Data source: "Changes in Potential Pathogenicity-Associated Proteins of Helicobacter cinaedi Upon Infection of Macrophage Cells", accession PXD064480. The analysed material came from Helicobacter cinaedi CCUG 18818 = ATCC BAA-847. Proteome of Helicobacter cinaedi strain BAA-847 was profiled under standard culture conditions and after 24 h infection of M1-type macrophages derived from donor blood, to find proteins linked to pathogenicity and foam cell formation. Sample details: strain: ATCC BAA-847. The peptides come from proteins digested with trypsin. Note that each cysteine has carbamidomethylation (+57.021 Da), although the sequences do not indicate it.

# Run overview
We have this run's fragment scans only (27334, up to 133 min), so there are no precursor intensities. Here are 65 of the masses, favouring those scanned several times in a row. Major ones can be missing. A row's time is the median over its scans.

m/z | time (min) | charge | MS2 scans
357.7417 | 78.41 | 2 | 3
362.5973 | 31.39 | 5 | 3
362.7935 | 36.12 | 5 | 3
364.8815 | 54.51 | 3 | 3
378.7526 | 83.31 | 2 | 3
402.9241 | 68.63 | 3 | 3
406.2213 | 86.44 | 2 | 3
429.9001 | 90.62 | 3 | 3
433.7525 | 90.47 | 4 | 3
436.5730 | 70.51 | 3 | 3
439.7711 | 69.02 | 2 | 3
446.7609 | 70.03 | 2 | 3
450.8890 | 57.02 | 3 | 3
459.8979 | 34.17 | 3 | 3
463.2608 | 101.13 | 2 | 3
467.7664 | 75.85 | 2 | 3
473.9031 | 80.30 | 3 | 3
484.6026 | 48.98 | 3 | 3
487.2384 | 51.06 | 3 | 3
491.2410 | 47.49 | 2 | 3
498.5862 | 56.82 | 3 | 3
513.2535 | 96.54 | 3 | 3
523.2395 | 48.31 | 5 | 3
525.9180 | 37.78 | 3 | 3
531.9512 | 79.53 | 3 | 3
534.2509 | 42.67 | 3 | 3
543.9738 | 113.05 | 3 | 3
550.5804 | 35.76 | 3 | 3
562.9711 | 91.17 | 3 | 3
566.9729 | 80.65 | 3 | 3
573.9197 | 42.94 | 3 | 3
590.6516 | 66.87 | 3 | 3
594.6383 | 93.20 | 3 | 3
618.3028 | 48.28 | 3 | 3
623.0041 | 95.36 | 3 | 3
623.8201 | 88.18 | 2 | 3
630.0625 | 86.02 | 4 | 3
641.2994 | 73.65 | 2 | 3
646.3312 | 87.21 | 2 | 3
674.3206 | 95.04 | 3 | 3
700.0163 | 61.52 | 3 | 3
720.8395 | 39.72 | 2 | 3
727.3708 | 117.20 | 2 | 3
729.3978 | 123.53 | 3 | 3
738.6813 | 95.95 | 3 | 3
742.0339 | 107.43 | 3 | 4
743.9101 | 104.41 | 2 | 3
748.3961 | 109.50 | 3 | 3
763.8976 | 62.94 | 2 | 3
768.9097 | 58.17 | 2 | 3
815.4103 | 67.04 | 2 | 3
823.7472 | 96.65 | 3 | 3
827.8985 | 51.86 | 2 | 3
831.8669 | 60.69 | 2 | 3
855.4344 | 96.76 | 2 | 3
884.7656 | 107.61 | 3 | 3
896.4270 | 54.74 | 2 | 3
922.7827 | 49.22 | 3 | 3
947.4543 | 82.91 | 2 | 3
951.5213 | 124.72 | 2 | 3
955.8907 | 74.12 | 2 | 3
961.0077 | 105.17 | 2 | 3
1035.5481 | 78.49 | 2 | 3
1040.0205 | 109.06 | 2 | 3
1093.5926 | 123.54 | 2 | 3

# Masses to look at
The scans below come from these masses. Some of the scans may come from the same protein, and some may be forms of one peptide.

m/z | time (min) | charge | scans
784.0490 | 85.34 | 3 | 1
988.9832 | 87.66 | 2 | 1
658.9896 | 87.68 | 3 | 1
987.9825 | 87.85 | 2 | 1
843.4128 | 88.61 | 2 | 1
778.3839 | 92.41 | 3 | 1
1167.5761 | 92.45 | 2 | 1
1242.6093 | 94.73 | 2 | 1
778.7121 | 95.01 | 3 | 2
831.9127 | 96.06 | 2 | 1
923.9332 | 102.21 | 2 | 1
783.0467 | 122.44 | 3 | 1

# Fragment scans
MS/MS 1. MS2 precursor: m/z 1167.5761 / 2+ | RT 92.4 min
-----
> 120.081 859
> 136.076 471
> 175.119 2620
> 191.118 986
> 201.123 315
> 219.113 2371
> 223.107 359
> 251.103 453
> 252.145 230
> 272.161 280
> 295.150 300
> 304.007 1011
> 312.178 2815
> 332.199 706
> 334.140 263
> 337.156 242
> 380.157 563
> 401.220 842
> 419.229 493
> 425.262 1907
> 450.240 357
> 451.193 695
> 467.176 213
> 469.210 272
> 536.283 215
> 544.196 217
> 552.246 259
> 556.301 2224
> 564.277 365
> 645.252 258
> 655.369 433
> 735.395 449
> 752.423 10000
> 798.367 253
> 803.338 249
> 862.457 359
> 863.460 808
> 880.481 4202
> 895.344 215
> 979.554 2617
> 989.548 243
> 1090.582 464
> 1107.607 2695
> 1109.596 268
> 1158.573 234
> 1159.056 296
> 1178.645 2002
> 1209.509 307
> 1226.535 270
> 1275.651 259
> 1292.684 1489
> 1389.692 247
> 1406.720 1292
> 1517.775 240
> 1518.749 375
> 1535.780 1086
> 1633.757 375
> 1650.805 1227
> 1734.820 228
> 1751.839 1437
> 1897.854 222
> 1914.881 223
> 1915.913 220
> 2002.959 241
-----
Best hit: FALSYTDENNAQVQPVMIHR as its M+1 isotope
Confidence: 99%
Could also be: none found
From: Threonine--tRNA ligase (thrS, A0AAI8QHB7)
Peak assignments: y6 at 752.423 | y7 at 880.481 | y2 at 312.178 | y9 at 1107.607 | y1 at 175.119 | y8 at 979.554 | b2 at 219.113 | y4 at 556.301 | y10 at 1178.645 | y3 at 425.262 | y11 at 1292.684 | y15 at 1751.839 | y12 at 1406.720 | y14 at 1650.805 | y13 at 1535.780 | a2 at 191.118 | imm(F) at 120.081 | b4-H2O at 401.220 | y7-NH3 at 863.460 | b3 at 332.199 | b4 at 419.229 | imm(Y) at 136.076 | y9-NH3 at 1090.582 | internal SY at 251.103 | y6-NH3 at 735.395 | y5 at 655.369 | y13-NH3 at 1518.749 | y14-NH3 at 1633.757 | b5-H2O at 564.277 | internal SY-CO at 223.107 | internal LS at 201.123 | b11-NH3 at 1209.509 | y2-NH3 at 295.150 | internal ALS at 272.161 | b11 at 1226.535 | y11-NH3 at 1275.651 | b7 at 798.367 | y12-NH3 at 1389.692 | y13-H2O at 1517.775 | y15-NH3 at 1734.820 | internal SYTD at 467.176

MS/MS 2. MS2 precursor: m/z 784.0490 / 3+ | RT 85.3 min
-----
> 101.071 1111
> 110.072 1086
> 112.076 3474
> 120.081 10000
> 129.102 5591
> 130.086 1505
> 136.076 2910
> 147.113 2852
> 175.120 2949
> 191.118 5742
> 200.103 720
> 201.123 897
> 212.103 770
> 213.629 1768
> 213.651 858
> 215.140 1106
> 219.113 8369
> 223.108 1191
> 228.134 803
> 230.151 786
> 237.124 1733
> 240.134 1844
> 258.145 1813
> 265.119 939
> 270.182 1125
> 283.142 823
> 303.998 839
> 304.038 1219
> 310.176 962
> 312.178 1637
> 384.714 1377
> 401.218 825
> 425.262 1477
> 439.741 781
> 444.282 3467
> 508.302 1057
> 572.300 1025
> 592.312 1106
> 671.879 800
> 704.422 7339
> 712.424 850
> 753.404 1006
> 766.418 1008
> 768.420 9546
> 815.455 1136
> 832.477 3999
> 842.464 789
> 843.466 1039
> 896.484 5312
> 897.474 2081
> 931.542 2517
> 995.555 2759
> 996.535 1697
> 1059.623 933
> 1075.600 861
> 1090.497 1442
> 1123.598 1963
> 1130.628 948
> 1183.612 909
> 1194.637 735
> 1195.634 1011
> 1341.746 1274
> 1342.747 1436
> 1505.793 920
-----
Best hit: FALSYTDENNAQVQPVM(ox)IHR as its M+1 isotope
Confidence: 98%
Could also be: none found
From: Threonine--tRNA ligase (thrS, A0AAI8QHB7)
Peak assignments: imm(F) at 120.081 | y6 at 768.420 | b2 at 219.113 | y6-CH4SO at 704.422 | a2 at 191.118 | y7 at 896.484 | y7-CH4SO at 832.477 | y1 at 175.120 | imm(Y) at 136.076 | y8 at 995.555 | y9 at 1123.598 | internal YT-CO at 237.124 | y2 at 312.178 | y3 at 425.262 | y6 2+ at 384.714 | imm(Q) at 101.071 | imm(H) at 110.072 | y4-CH4SO at 508.302 | y4 at 572.300 | y10 iso1 at 1195.634 | internal YT at 265.119 | internal LS at 201.123 | b4-H2O at 401.218 | internal QV at 228.134 | y10 at 1194.637 | internal AQ at 200.103

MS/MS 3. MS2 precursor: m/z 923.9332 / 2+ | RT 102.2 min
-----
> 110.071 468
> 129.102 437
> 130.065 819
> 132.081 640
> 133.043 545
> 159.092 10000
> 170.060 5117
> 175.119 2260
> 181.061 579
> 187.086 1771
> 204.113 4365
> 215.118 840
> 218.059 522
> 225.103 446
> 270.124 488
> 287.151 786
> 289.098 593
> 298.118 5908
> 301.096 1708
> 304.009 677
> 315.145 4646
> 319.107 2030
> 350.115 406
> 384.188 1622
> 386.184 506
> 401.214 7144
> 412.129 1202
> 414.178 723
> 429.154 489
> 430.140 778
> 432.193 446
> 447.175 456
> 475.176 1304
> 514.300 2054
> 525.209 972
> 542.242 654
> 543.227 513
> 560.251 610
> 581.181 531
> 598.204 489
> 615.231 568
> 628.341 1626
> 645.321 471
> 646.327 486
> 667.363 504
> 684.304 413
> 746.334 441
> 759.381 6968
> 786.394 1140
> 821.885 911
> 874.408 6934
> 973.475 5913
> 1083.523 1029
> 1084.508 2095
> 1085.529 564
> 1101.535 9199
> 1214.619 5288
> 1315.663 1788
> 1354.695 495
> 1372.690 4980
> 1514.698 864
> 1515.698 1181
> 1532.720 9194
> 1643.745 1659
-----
Best hit: WQCGTIQVDMNLPER
Confidence: 99%
Could also be: none found
From: Threonine--tRNA ligase (thrS, A0AAI8QHB7)
Peak assignments: imm(W) at 159.092 | y9 at 1101.535 | y13 at 1532.720 | y3 at 401.214 | y6 at 759.381 | y7 at 874.408 | b2-NH3 at 298.118 | y10 at 1214.619 | y12 at 1372.690 | b2 at 315.145 | y1 at 175.119 | y9-NH3 at 1084.508 | y4 at 514.300 | internal CGT at 319.107 | y11 at 1315.663 | internal CGT-H2O at 301.096 | y14-NH3 at 1643.745 | y5 at 628.341 | y3-NH3 at 384.188 | b3 at 475.176 | y13-NH3 at 1515.698 | y9-H2O at 1083.523 | y14-H2O 2+ at 821.885 | y13-H2O at 1514.698 | a2 at 287.151 | internal QC at 289.098 | b5-H2O at 615.231 | imm(C(cam)) at 133.043 | internal CG at 218.059 | internal CGTI at 432.193 | b6 at 746.334

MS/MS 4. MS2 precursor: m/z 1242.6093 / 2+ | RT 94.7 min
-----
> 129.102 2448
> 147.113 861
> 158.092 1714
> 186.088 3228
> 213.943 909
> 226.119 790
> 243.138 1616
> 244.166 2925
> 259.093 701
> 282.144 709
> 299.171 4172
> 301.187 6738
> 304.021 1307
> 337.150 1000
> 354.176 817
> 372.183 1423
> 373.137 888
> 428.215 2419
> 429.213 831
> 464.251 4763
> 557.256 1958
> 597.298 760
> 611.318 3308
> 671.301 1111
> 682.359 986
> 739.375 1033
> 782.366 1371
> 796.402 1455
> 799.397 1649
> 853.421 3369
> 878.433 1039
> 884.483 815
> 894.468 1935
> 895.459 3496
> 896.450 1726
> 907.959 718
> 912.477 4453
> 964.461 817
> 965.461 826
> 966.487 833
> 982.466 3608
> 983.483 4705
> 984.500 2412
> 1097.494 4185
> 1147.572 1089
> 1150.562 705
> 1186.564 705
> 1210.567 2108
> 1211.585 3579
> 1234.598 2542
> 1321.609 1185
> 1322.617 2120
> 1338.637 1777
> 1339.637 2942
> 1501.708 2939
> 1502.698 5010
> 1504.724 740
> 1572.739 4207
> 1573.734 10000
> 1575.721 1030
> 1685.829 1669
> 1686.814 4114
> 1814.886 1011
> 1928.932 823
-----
Best hit: NALEENKIAYQIDEGGGAFYGPK
Confidence: 99%
Could also be: none found
From: Threonine--tRNA ligase (thrS, A0AAI8QHB7)
Peak assignments: y3 at 301.187 | y4 at 464.251 | b8 at 912.477 | y15 at 1572.739 | y11 at 1097.494 | b3 at 299.171 | y10 at 982.466 | b8-NH3 at 895.459 | y9 at 853.421 | y5 at 611.318 | b2 at 186.088 | y14 at 1501.708 | y2 at 244.166 | y1-H2O at 129.102 | b4 at 428.215 | y12 at 1210.567 | b5 at 557.256 | b8-H2O at 894.468 | y13 at 1338.637 | a2 at 158.092 | y16 at 1685.829 | b7 at 799.397 | y8 at 796.402 | b7-NH3 at 782.366 | y13-NH3 at 1321.609 | b6 at 671.301 | y7 at 739.375 | y6 at 682.359 | internal EEN at 373.137 | y1 at 147.113 | b9-NH3 at 966.487 | y10-H2O iso1 at 965.461 | y10-H2O at 964.461 | a8 at 884.483 | b3-NH3 at 282.144 | internal EE at 259.093

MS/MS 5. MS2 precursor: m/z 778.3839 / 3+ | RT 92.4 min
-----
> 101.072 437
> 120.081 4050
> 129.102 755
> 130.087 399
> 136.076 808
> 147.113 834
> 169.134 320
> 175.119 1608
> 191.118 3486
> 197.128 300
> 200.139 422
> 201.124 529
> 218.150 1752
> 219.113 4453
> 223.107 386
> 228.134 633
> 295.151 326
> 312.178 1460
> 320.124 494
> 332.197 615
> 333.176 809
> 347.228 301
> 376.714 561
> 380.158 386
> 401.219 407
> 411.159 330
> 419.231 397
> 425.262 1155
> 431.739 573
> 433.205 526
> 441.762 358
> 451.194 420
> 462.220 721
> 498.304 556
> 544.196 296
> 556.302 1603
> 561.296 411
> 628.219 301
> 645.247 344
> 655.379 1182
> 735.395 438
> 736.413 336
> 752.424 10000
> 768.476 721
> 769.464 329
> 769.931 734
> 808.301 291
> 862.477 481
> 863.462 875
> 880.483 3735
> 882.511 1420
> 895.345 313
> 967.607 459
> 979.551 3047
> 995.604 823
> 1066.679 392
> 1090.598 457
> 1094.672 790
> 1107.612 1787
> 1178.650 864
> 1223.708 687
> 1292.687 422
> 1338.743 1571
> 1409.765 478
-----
Best hit: FALSYTDENNAQVQPVMIHR
Confidence: 99%
Could also be: none found
From: Threonine--tRNA ligase (thrS, A0AAI8QHB7)
Peak assignments: y6 at 752.424 | b2 at 219.113 | imm(F) at 120.081 | y7 at 880.483 | a2 at 191.118 | y8 at 979.551 | y9 at 1107.612 | y1 at 175.119 | y4 at 556.302 | y2 at 312.178 | y3 at 425.262 | y7-NH3 at 863.462 | y10 at 1178.650 | imm(Y) at 136.076 | internal QV at 228.134 | b3 at 332.197 | y6 2+ at 376.714 | internal LS at 201.124 | y6-NH3 at 735.395 | imm(Q) at 101.072 | internal QV-CO at 200.139 | y11 at 1292.687 | b4-H2O at 401.219 | b4 at 419.231 | y2-NH3 at 295.151 | internal PV-CO at 169.134 | internal PV at 197.128
Likely co-fragmented peptide: RVANTIINIVEDAK [z=2] - y1 at 147.113 | y2 at 218.150 | y3 at 333.176 | y4 at 462.220 | b7 at 768.476 | b8 at 882.511 | b9 at 995.604 | b10 at 1094.672 | b11 at 1223.708 | b12 at 1338.743

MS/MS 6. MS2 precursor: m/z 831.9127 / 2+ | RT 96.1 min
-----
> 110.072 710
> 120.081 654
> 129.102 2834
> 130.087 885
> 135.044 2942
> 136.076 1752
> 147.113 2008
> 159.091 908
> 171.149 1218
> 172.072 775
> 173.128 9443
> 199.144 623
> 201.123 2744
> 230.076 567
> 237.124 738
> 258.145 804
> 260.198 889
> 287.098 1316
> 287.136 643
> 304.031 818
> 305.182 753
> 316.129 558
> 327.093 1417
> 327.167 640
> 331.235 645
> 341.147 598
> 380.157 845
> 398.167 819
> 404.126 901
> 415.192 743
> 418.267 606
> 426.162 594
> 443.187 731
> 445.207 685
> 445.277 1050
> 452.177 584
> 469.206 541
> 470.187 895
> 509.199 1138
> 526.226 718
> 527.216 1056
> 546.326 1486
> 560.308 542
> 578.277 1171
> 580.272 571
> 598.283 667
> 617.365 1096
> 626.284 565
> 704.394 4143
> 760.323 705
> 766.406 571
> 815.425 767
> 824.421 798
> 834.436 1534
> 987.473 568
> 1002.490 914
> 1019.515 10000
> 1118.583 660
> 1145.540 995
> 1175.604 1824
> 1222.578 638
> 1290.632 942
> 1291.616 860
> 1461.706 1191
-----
Best hit: SIGNDGVWESATNALK as its M+1 isotope
Confidence: 99%
Could also be: none found
From: Threonine--tRNA ligase (thrS, A0AAI8QHB7)
Peak assignments: y9 at 1019.515 | a2 at 173.128 | y7 at 704.394 | y1-H2O at 129.102 | b2 at 201.123 | y1 at 147.113 | y11 at 1175.604 | y5 at 546.326 | internal GND at 287.098 | y14 at 1461.706 | y6 at 617.365 | b6-NH3 at 527.216 | y4 at 445.277 | y12 at 1290.632 | y9-NH3 at 1002.490 | imm(W) at 159.091 | b5-NH3 at 470.187 | y2 at 260.198 | y1-NH3 at 130.087 | b3 at 258.145 | internal GN at 172.072 | y8-H2O at 815.425 | b6-H2O at 526.226 | y10 at 1118.583 | y3 at 331.235 | internal ATN at 287.136 | internal ND at 230.076 | b7-NH3 at 626.284 | internal WE at 316.129 | b5-H2O at 469.206

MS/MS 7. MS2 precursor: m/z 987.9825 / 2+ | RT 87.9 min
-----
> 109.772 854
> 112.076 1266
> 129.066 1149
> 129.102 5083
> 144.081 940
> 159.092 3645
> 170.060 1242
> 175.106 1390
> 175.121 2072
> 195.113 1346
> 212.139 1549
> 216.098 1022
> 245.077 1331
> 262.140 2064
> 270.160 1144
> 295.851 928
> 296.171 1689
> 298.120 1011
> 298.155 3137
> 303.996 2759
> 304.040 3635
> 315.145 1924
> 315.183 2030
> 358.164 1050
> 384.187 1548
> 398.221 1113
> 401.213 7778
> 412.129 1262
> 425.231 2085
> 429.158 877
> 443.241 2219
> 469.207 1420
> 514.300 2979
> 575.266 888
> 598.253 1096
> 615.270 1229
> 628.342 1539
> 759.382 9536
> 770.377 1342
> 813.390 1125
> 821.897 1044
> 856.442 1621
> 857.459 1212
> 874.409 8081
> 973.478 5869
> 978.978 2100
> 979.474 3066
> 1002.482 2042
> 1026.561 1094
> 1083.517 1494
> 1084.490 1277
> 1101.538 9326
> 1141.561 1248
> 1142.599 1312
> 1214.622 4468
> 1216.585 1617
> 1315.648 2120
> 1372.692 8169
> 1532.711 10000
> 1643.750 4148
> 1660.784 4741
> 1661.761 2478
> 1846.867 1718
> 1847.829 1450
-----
Against scan 3, this peptide measures about 128.10 Da heavier. The peaks in common include scan 3's y3, y4, y5, y6, y10, y11, y12 and y13. Shifted by that mass: scan 3's b2 to 443.241 (b3 here).
Best hit: KWQCGTIQVDMNLPER
Confidence: 99%
Could also be: none found
From: Threonine--tRNA ligase (thrS, A0AAI8QHB7)
Peak assignments: y13 at 1532.711 | y6 at 759.382 | b9 at 1101.538 | y12 at 1372.692 | y3 at 401.213 | y8 at 973.478 | y14 at 1660.784 | y10 at 1214.622 | y14-NH3 at 1643.750 | imm(W) at 159.092 | b2-NH3 at 298.155 | p-NH3 2+ at 979.474 | y4 at 514.300 | b3 at 443.241 | y11 at 1315.648 | p-H2O 2+ at 978.978 | b3-H2O at 425.231 | y1 at 175.121 | b8 at 1002.482 | b2 at 315.183 | internal WQ at 315.145 | y15 at 1846.867 | b10 at 1216.585 | y3-NH3 at 384.187 | y5 at 628.342 | y9-H2O at 1083.517 | y14-H2O 2+ at 821.897

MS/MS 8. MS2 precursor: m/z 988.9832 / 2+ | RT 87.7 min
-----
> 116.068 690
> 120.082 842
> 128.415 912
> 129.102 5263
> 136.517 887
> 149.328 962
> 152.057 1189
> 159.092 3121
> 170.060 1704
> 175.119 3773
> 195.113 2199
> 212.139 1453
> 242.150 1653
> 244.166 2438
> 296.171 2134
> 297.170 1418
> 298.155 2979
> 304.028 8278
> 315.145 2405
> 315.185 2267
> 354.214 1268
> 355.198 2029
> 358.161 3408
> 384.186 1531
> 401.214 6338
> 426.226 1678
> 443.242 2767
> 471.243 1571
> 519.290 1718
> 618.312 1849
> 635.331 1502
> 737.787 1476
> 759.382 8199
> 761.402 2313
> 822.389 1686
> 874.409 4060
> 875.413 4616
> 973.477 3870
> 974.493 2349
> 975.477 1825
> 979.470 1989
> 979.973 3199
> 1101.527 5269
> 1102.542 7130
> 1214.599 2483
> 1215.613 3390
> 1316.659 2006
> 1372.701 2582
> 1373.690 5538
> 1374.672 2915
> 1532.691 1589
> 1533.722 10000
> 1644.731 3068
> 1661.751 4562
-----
Best hit: KWQCGTIQ(deam)VDMNLPER as its M+1 isotope
Confidence: 60%
Could also be: KWQCGTIQVDMNLPER as its M+2 isotope (30%)
Either deamidation, or the instrument picked a heavier isotope.
From: Threonine--tRNA ligase (thrS, A0AAI8QHB7)
Peak assignments under the best match: y13 at 1533.722 | y6 at 759.382 | b9 at 1102.542 | y3 at 401.214 | y12 at 1373.690 | b7 iso1 at 875.413 | y14 at 1661.751 | b7 at 874.409 | y8 at 973.477 | y1 at 175.119 | y10 at 1215.613 | p-NH3 2+ at 979.973 | imm(W) at 159.092 | y14-NH3 at 1644.731 | b2-NH3 at 298.155 | b3 at 443.242 | internal WQ at 315.145 | b2 at 315.185 | y11 at 1316.659 | p-H2O 2+ at 979.470 | y14-H2O 2+ at 822.389 | y3-NH3 at 384.186 | b2-H2O at 297.170

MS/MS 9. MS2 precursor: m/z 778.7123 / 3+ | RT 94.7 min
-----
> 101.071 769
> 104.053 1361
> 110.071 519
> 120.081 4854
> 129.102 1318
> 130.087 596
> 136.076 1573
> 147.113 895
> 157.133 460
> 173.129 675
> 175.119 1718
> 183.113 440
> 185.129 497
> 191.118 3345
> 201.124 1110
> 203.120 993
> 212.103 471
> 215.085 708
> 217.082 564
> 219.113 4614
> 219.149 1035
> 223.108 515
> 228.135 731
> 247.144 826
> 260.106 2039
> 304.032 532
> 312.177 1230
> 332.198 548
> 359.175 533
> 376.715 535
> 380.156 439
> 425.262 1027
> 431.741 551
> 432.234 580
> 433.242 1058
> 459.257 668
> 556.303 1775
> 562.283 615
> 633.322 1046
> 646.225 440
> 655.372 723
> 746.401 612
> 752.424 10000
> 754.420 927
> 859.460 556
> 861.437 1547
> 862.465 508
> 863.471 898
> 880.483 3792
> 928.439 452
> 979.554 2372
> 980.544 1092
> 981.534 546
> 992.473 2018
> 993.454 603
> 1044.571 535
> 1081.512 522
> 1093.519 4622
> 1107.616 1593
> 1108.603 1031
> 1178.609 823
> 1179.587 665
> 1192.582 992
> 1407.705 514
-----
Compared with scan 5, the neutral mass is about 0.99 Da heavier. The peaks in common include that scan's y2, y3, y4, y6, y6 2+, y7, y8 and y9.
Best hit: FALSYTDEN(deam)NAQVQPVMIHR
Confidence: 50%
Could also be: FALSYTDENN(deam)AQVQPVMIHR (35%); something unlisted (15%)
From: Threonine--tRNA ligase (thrS, A0AAI8QHB7)
Peak assignments under the best match: y6 at 752.424 | imm(F) at 120.081 | b2 at 219.113 | y7 at 880.483 | a2 at 191.118 | y8 at 979.554 | y4 at 556.303 | y1 at 175.119 | y9 at 1107.616 | imm(Y) at 136.076 | imm(M) at 104.053 | y2 at 312.177 | internal LS at 201.124 | y3 at 425.262 | imm(Q) at 101.071 | internal QV at 228.135 | y5 at 655.372 | internal LS-CO at 173.129 | y17-NH3 2+ at 993.454 | y7-NH3 2+ at 432.234 | internal TD at 217.082 | b3 at 332.198 | y6 2+ at 376.715 | imm(H) at 110.071 | y12 at 1407.705 | internal AL at 185.129 | internal AL-CO at 157.133 | internal LS-H2O at 183.113

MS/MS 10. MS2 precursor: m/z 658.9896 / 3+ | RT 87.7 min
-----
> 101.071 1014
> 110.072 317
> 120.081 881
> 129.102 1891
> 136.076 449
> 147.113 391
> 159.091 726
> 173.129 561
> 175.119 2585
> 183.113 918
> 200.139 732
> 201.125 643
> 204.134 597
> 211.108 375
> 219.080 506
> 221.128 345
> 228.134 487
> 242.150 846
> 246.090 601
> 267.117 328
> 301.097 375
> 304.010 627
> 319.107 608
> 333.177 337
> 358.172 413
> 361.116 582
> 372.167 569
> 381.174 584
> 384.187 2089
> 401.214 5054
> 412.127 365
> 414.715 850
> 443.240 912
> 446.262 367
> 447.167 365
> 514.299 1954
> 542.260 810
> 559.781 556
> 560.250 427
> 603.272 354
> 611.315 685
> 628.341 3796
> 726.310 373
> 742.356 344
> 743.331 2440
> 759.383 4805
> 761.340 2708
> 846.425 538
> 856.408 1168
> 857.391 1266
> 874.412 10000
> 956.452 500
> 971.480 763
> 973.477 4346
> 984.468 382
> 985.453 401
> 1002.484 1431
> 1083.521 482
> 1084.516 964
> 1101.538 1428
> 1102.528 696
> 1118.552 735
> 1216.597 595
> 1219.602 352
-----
Same neutral mass as scan 7, in a different charge state and at about the same time. Shared peaks include scan 7's b3, b8, y1, y3, y4, y5, y6 and y8.
Best hit: KWQCGTIQVDMNLPER
Confidence: 99%
Could also be: none found
From: Threonine--tRNA ligase (thrS, A0AAI8QHB7)
Peak assignments: y3 at 401.214 | y6 at 759.383 | y8 at 973.477 | y5 at 628.341 | b6 at 761.340 | y1 at 175.119 | b6-H2O at 743.331 | y3-NH3 at 384.187 | y4 at 514.299 | b8 at 1002.484 | b7-NH3 at 857.391 | b7-H2O at 856.408 | imm(Q) at 101.071 | b9-NH3 at 1084.516 | b3 at 443.240 | internal IQ at 242.150 | internal QV-CO at 200.139 | imm(W) at 159.091 | y5-NH3 at 611.315 | internal CGT at 319.107 | internal MN at 246.090 | b6 2+ at 381.174 | internal DMN at 361.116 | b6-H2O 2+ at 372.167 | y8-NH3 at 956.452 | internal QV at 228.134 | b8-NH3 at 985.453 | b8-H2O at 984.468 | internal CGT-H2O at 301.097 | internal QCGT at 447.167 | b4 at 603.272 | y6-NH3 at 742.356

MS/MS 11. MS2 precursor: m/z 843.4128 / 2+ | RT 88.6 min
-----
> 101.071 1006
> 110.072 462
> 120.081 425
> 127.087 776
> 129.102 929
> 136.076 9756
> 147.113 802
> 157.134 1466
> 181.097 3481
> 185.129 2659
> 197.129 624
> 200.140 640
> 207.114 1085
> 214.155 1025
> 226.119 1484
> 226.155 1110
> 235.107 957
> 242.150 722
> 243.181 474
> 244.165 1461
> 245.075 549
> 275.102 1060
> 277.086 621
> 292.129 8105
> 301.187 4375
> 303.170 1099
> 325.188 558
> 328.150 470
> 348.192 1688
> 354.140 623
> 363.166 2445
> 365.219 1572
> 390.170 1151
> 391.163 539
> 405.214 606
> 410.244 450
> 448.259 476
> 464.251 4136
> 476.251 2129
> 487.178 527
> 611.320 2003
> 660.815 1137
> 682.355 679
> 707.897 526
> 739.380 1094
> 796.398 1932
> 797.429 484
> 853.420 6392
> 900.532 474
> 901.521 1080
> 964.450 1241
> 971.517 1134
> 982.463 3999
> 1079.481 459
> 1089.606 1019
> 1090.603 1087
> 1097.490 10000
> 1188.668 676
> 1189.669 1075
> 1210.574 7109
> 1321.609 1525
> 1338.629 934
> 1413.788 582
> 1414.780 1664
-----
Compared with scan 4, this peptide measures about 798.39 Da lighter. The peaks in common include scan 4's y6, y7, y8, y9, y10, y11, y12 and y13.
Best hit: IAYQIDEGGGAFYGPK
Confidence: 99%
Could also be: none found
From: Threonine--tRNA ligase (thrS, A0AAI8QHB7)
Peak assignments: y11 at 1097.490 | imm(Y) at 136.076 | internal YQ at 292.129 | y12 at 1210.574 | y9 at 853.420 | y3 at 301.187 | y4 at 464.251 | y10 at 982.463 | b2 at 185.129 | internal AYQ at 363.166 | b4 at 476.251 | y5 at 611.320 | y8 at 796.398 | b3 at 348.192 | y13-NH3 at 1321.609 | a2 at 157.134 | y2 at 244.165 | y10-H2O at 964.450 | y13-H2O 2+ at 660.815 | y2-H2O at 226.155 | y7 at 739.380 | internal AY-CO at 207.114 | internal QI-CO at 214.155 | imm(Q) at 101.071 | internal AY at 235.107 | y13 at 1338.629 | y1-H2O at 129.102 | y1 at 147.113 | internal QI at 242.150 | y6 at 682.355 | internal YQI at 405.214 | internal DE at 245.075 | a4 at 448.259 | y11-H2O at 1079.481 | imm(F) at 120.081

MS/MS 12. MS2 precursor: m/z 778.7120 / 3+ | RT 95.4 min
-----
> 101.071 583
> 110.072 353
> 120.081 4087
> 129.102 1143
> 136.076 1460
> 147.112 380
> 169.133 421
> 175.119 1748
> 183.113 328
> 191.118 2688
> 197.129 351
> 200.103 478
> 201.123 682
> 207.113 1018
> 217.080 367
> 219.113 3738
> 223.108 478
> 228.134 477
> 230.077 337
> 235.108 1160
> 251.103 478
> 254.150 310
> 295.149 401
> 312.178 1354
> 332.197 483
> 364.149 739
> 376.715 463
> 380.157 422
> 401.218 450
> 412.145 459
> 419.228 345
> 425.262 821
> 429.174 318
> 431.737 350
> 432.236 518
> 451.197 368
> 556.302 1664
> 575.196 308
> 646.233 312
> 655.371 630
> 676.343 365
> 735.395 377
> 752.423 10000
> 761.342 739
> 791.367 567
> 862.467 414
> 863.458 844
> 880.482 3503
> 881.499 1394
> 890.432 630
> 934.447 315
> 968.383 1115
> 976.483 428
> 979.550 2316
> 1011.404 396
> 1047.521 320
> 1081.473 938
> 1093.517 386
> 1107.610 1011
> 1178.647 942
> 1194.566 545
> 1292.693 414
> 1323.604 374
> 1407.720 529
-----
Compared with scan 5, this peptide measures about 0.98 Da heavier. The peaks in common include scan 5's y4, y6, y6 2+, y7, y8, y9, y10 and y11.
Best hit: FALSYTDEN(deam)NAQVQPVMIHR
Confidence: 90%
Could also be: FALSYTDENN(deam)AQVQPVMIHR (10%)
The site of the modification is ambiguous.
From: Threonine--tRNA ligase (thrS, A0AAI8QHB7)
Peak assignments under the best match: y6 at 752.423 | imm(F) at 120.081 | b2 at 219.113 | y7 at 880.482 | a2 at 191.118 | y8 at 979.550 | y1 at 175.119 | y4 at 556.302 | imm(Y) at 136.076 | y2 at 312.178 | y9 at 1107.610 | y10 at 1178.647 | y7-NH3 at 863.458 | y3 at 425.262 | internal LS at 201.123 | y5 at 655.371 | imm(Q) at 101.071 | y12 at 1407.720 | y7-NH3 2+ at 432.236 | b3 at 332.197 | internal SY at 251.103 | internal AQ at 200.103 | internal SY-CO at 223.108 | internal QV at 228.134 | y6 2+ at 376.715 | b4-H2O at 401.218 | internal PV-CO at 169.133 | y11 at 1292.693 | y2-NH3 at 295.149 | y6-NH3 at 735.395 | internal TD at 217.080 | imm(H) at 110.072 | internal PV at 197.129 | b4 at 419.228 | internal N(deam)N at 230.077 | internal LS-H2O at 183.113 | internal N(deam)NAQ at 429.174

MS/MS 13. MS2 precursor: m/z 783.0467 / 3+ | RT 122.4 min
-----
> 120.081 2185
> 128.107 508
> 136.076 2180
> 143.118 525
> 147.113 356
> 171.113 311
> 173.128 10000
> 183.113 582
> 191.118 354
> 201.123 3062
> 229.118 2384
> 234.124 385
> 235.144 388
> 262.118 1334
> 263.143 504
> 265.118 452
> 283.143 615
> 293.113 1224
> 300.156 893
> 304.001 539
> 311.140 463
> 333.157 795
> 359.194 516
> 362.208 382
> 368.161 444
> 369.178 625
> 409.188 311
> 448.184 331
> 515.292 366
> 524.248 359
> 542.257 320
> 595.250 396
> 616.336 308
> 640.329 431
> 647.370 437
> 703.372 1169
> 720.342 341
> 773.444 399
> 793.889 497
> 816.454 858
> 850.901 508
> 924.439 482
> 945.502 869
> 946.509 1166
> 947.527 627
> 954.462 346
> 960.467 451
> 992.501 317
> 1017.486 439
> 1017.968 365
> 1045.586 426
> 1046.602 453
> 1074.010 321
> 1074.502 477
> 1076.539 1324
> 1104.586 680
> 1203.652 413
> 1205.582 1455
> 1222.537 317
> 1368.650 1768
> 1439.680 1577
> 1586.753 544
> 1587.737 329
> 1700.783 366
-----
Best hit: SILDAFNFAYEMELSTRPDK
Confidence: 99%
Could also be: none found
From: Threonine--tRNA ligase (thrS, A0AAI8QHB7)
Peak assignments: a2 at 173.128 | b2 at 201.123 | internal LD at 229.118 | imm(F) at 120.081 | imm(Y) at 136.076 | y11 at 1368.650 | y12 at 1439.680 | y10 at 1205.582 | internal FN at 262.118 | y9 at 1076.539 | internal YE at 293.113 | y6 at 703.372 | y5-NH3 2+ at 300.156 | y8 at 945.502 | y7 at 816.454 | internal AFN at 333.157 | b2-H2O at 183.113 | y13 at 1586.753 | y3 at 359.194 | y14 2+ at 850.901 | y13 2+ at 793.889 | y15 2+ at 924.439 | internal YE-CO at 265.118 | internal FN-CO at 234.124 | y4 at 515.292 | y14 at 1700.783 | y1 at 147.113 | y12 2+ at 720.342 | internal DAFN at 448.184 | y18 2+ at 1074.010 | internal FNF at 409.188 | y5 at 616.336

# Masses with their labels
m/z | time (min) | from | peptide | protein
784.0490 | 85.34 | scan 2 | FALSYTDENNAQVQPVM(ox)IHR as its M+1 isotope | thrS
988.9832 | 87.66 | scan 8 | KWQCGTIQ(deam)VDMNLPER as its M+1 isotope (uncertain) | thrS
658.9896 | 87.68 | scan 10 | KWQCGTIQVDMNLPER | thrS
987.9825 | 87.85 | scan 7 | KWQCGTIQVDMNLPER | thrS
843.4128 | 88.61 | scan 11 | IAYQIDEGGGAFYGPK | thrS
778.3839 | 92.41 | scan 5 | FALSYTDENNAQVQPVMIHR | thrS
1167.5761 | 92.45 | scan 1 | FALSYTDENNAQVQPVMIHR as its M+1 isotope | thrS
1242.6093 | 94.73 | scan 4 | NALEENKIAYQIDEGGGAFYGPK | thrS
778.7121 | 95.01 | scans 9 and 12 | FALSYTDEN(deam)NAQVQPVMIHR (site uncertain) | thrS
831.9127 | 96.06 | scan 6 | SIGNDGVWESATNALK as its M+1 isotope | thrS
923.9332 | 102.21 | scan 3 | WQCGTIQVDMNLPER | thrS
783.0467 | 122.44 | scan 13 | SILDAFNFAYEMELSTRPDK | thrS

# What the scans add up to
- Scans 1, 2, 3, 4, 5, 6, 7, 8, 9, 10, 11, 12 and 13: 7 peptides of Threonine--tRNA ligase (thrS, A0AAI8QHB7). These scans cover residues 373-431 and 443-478 of its 603 residues.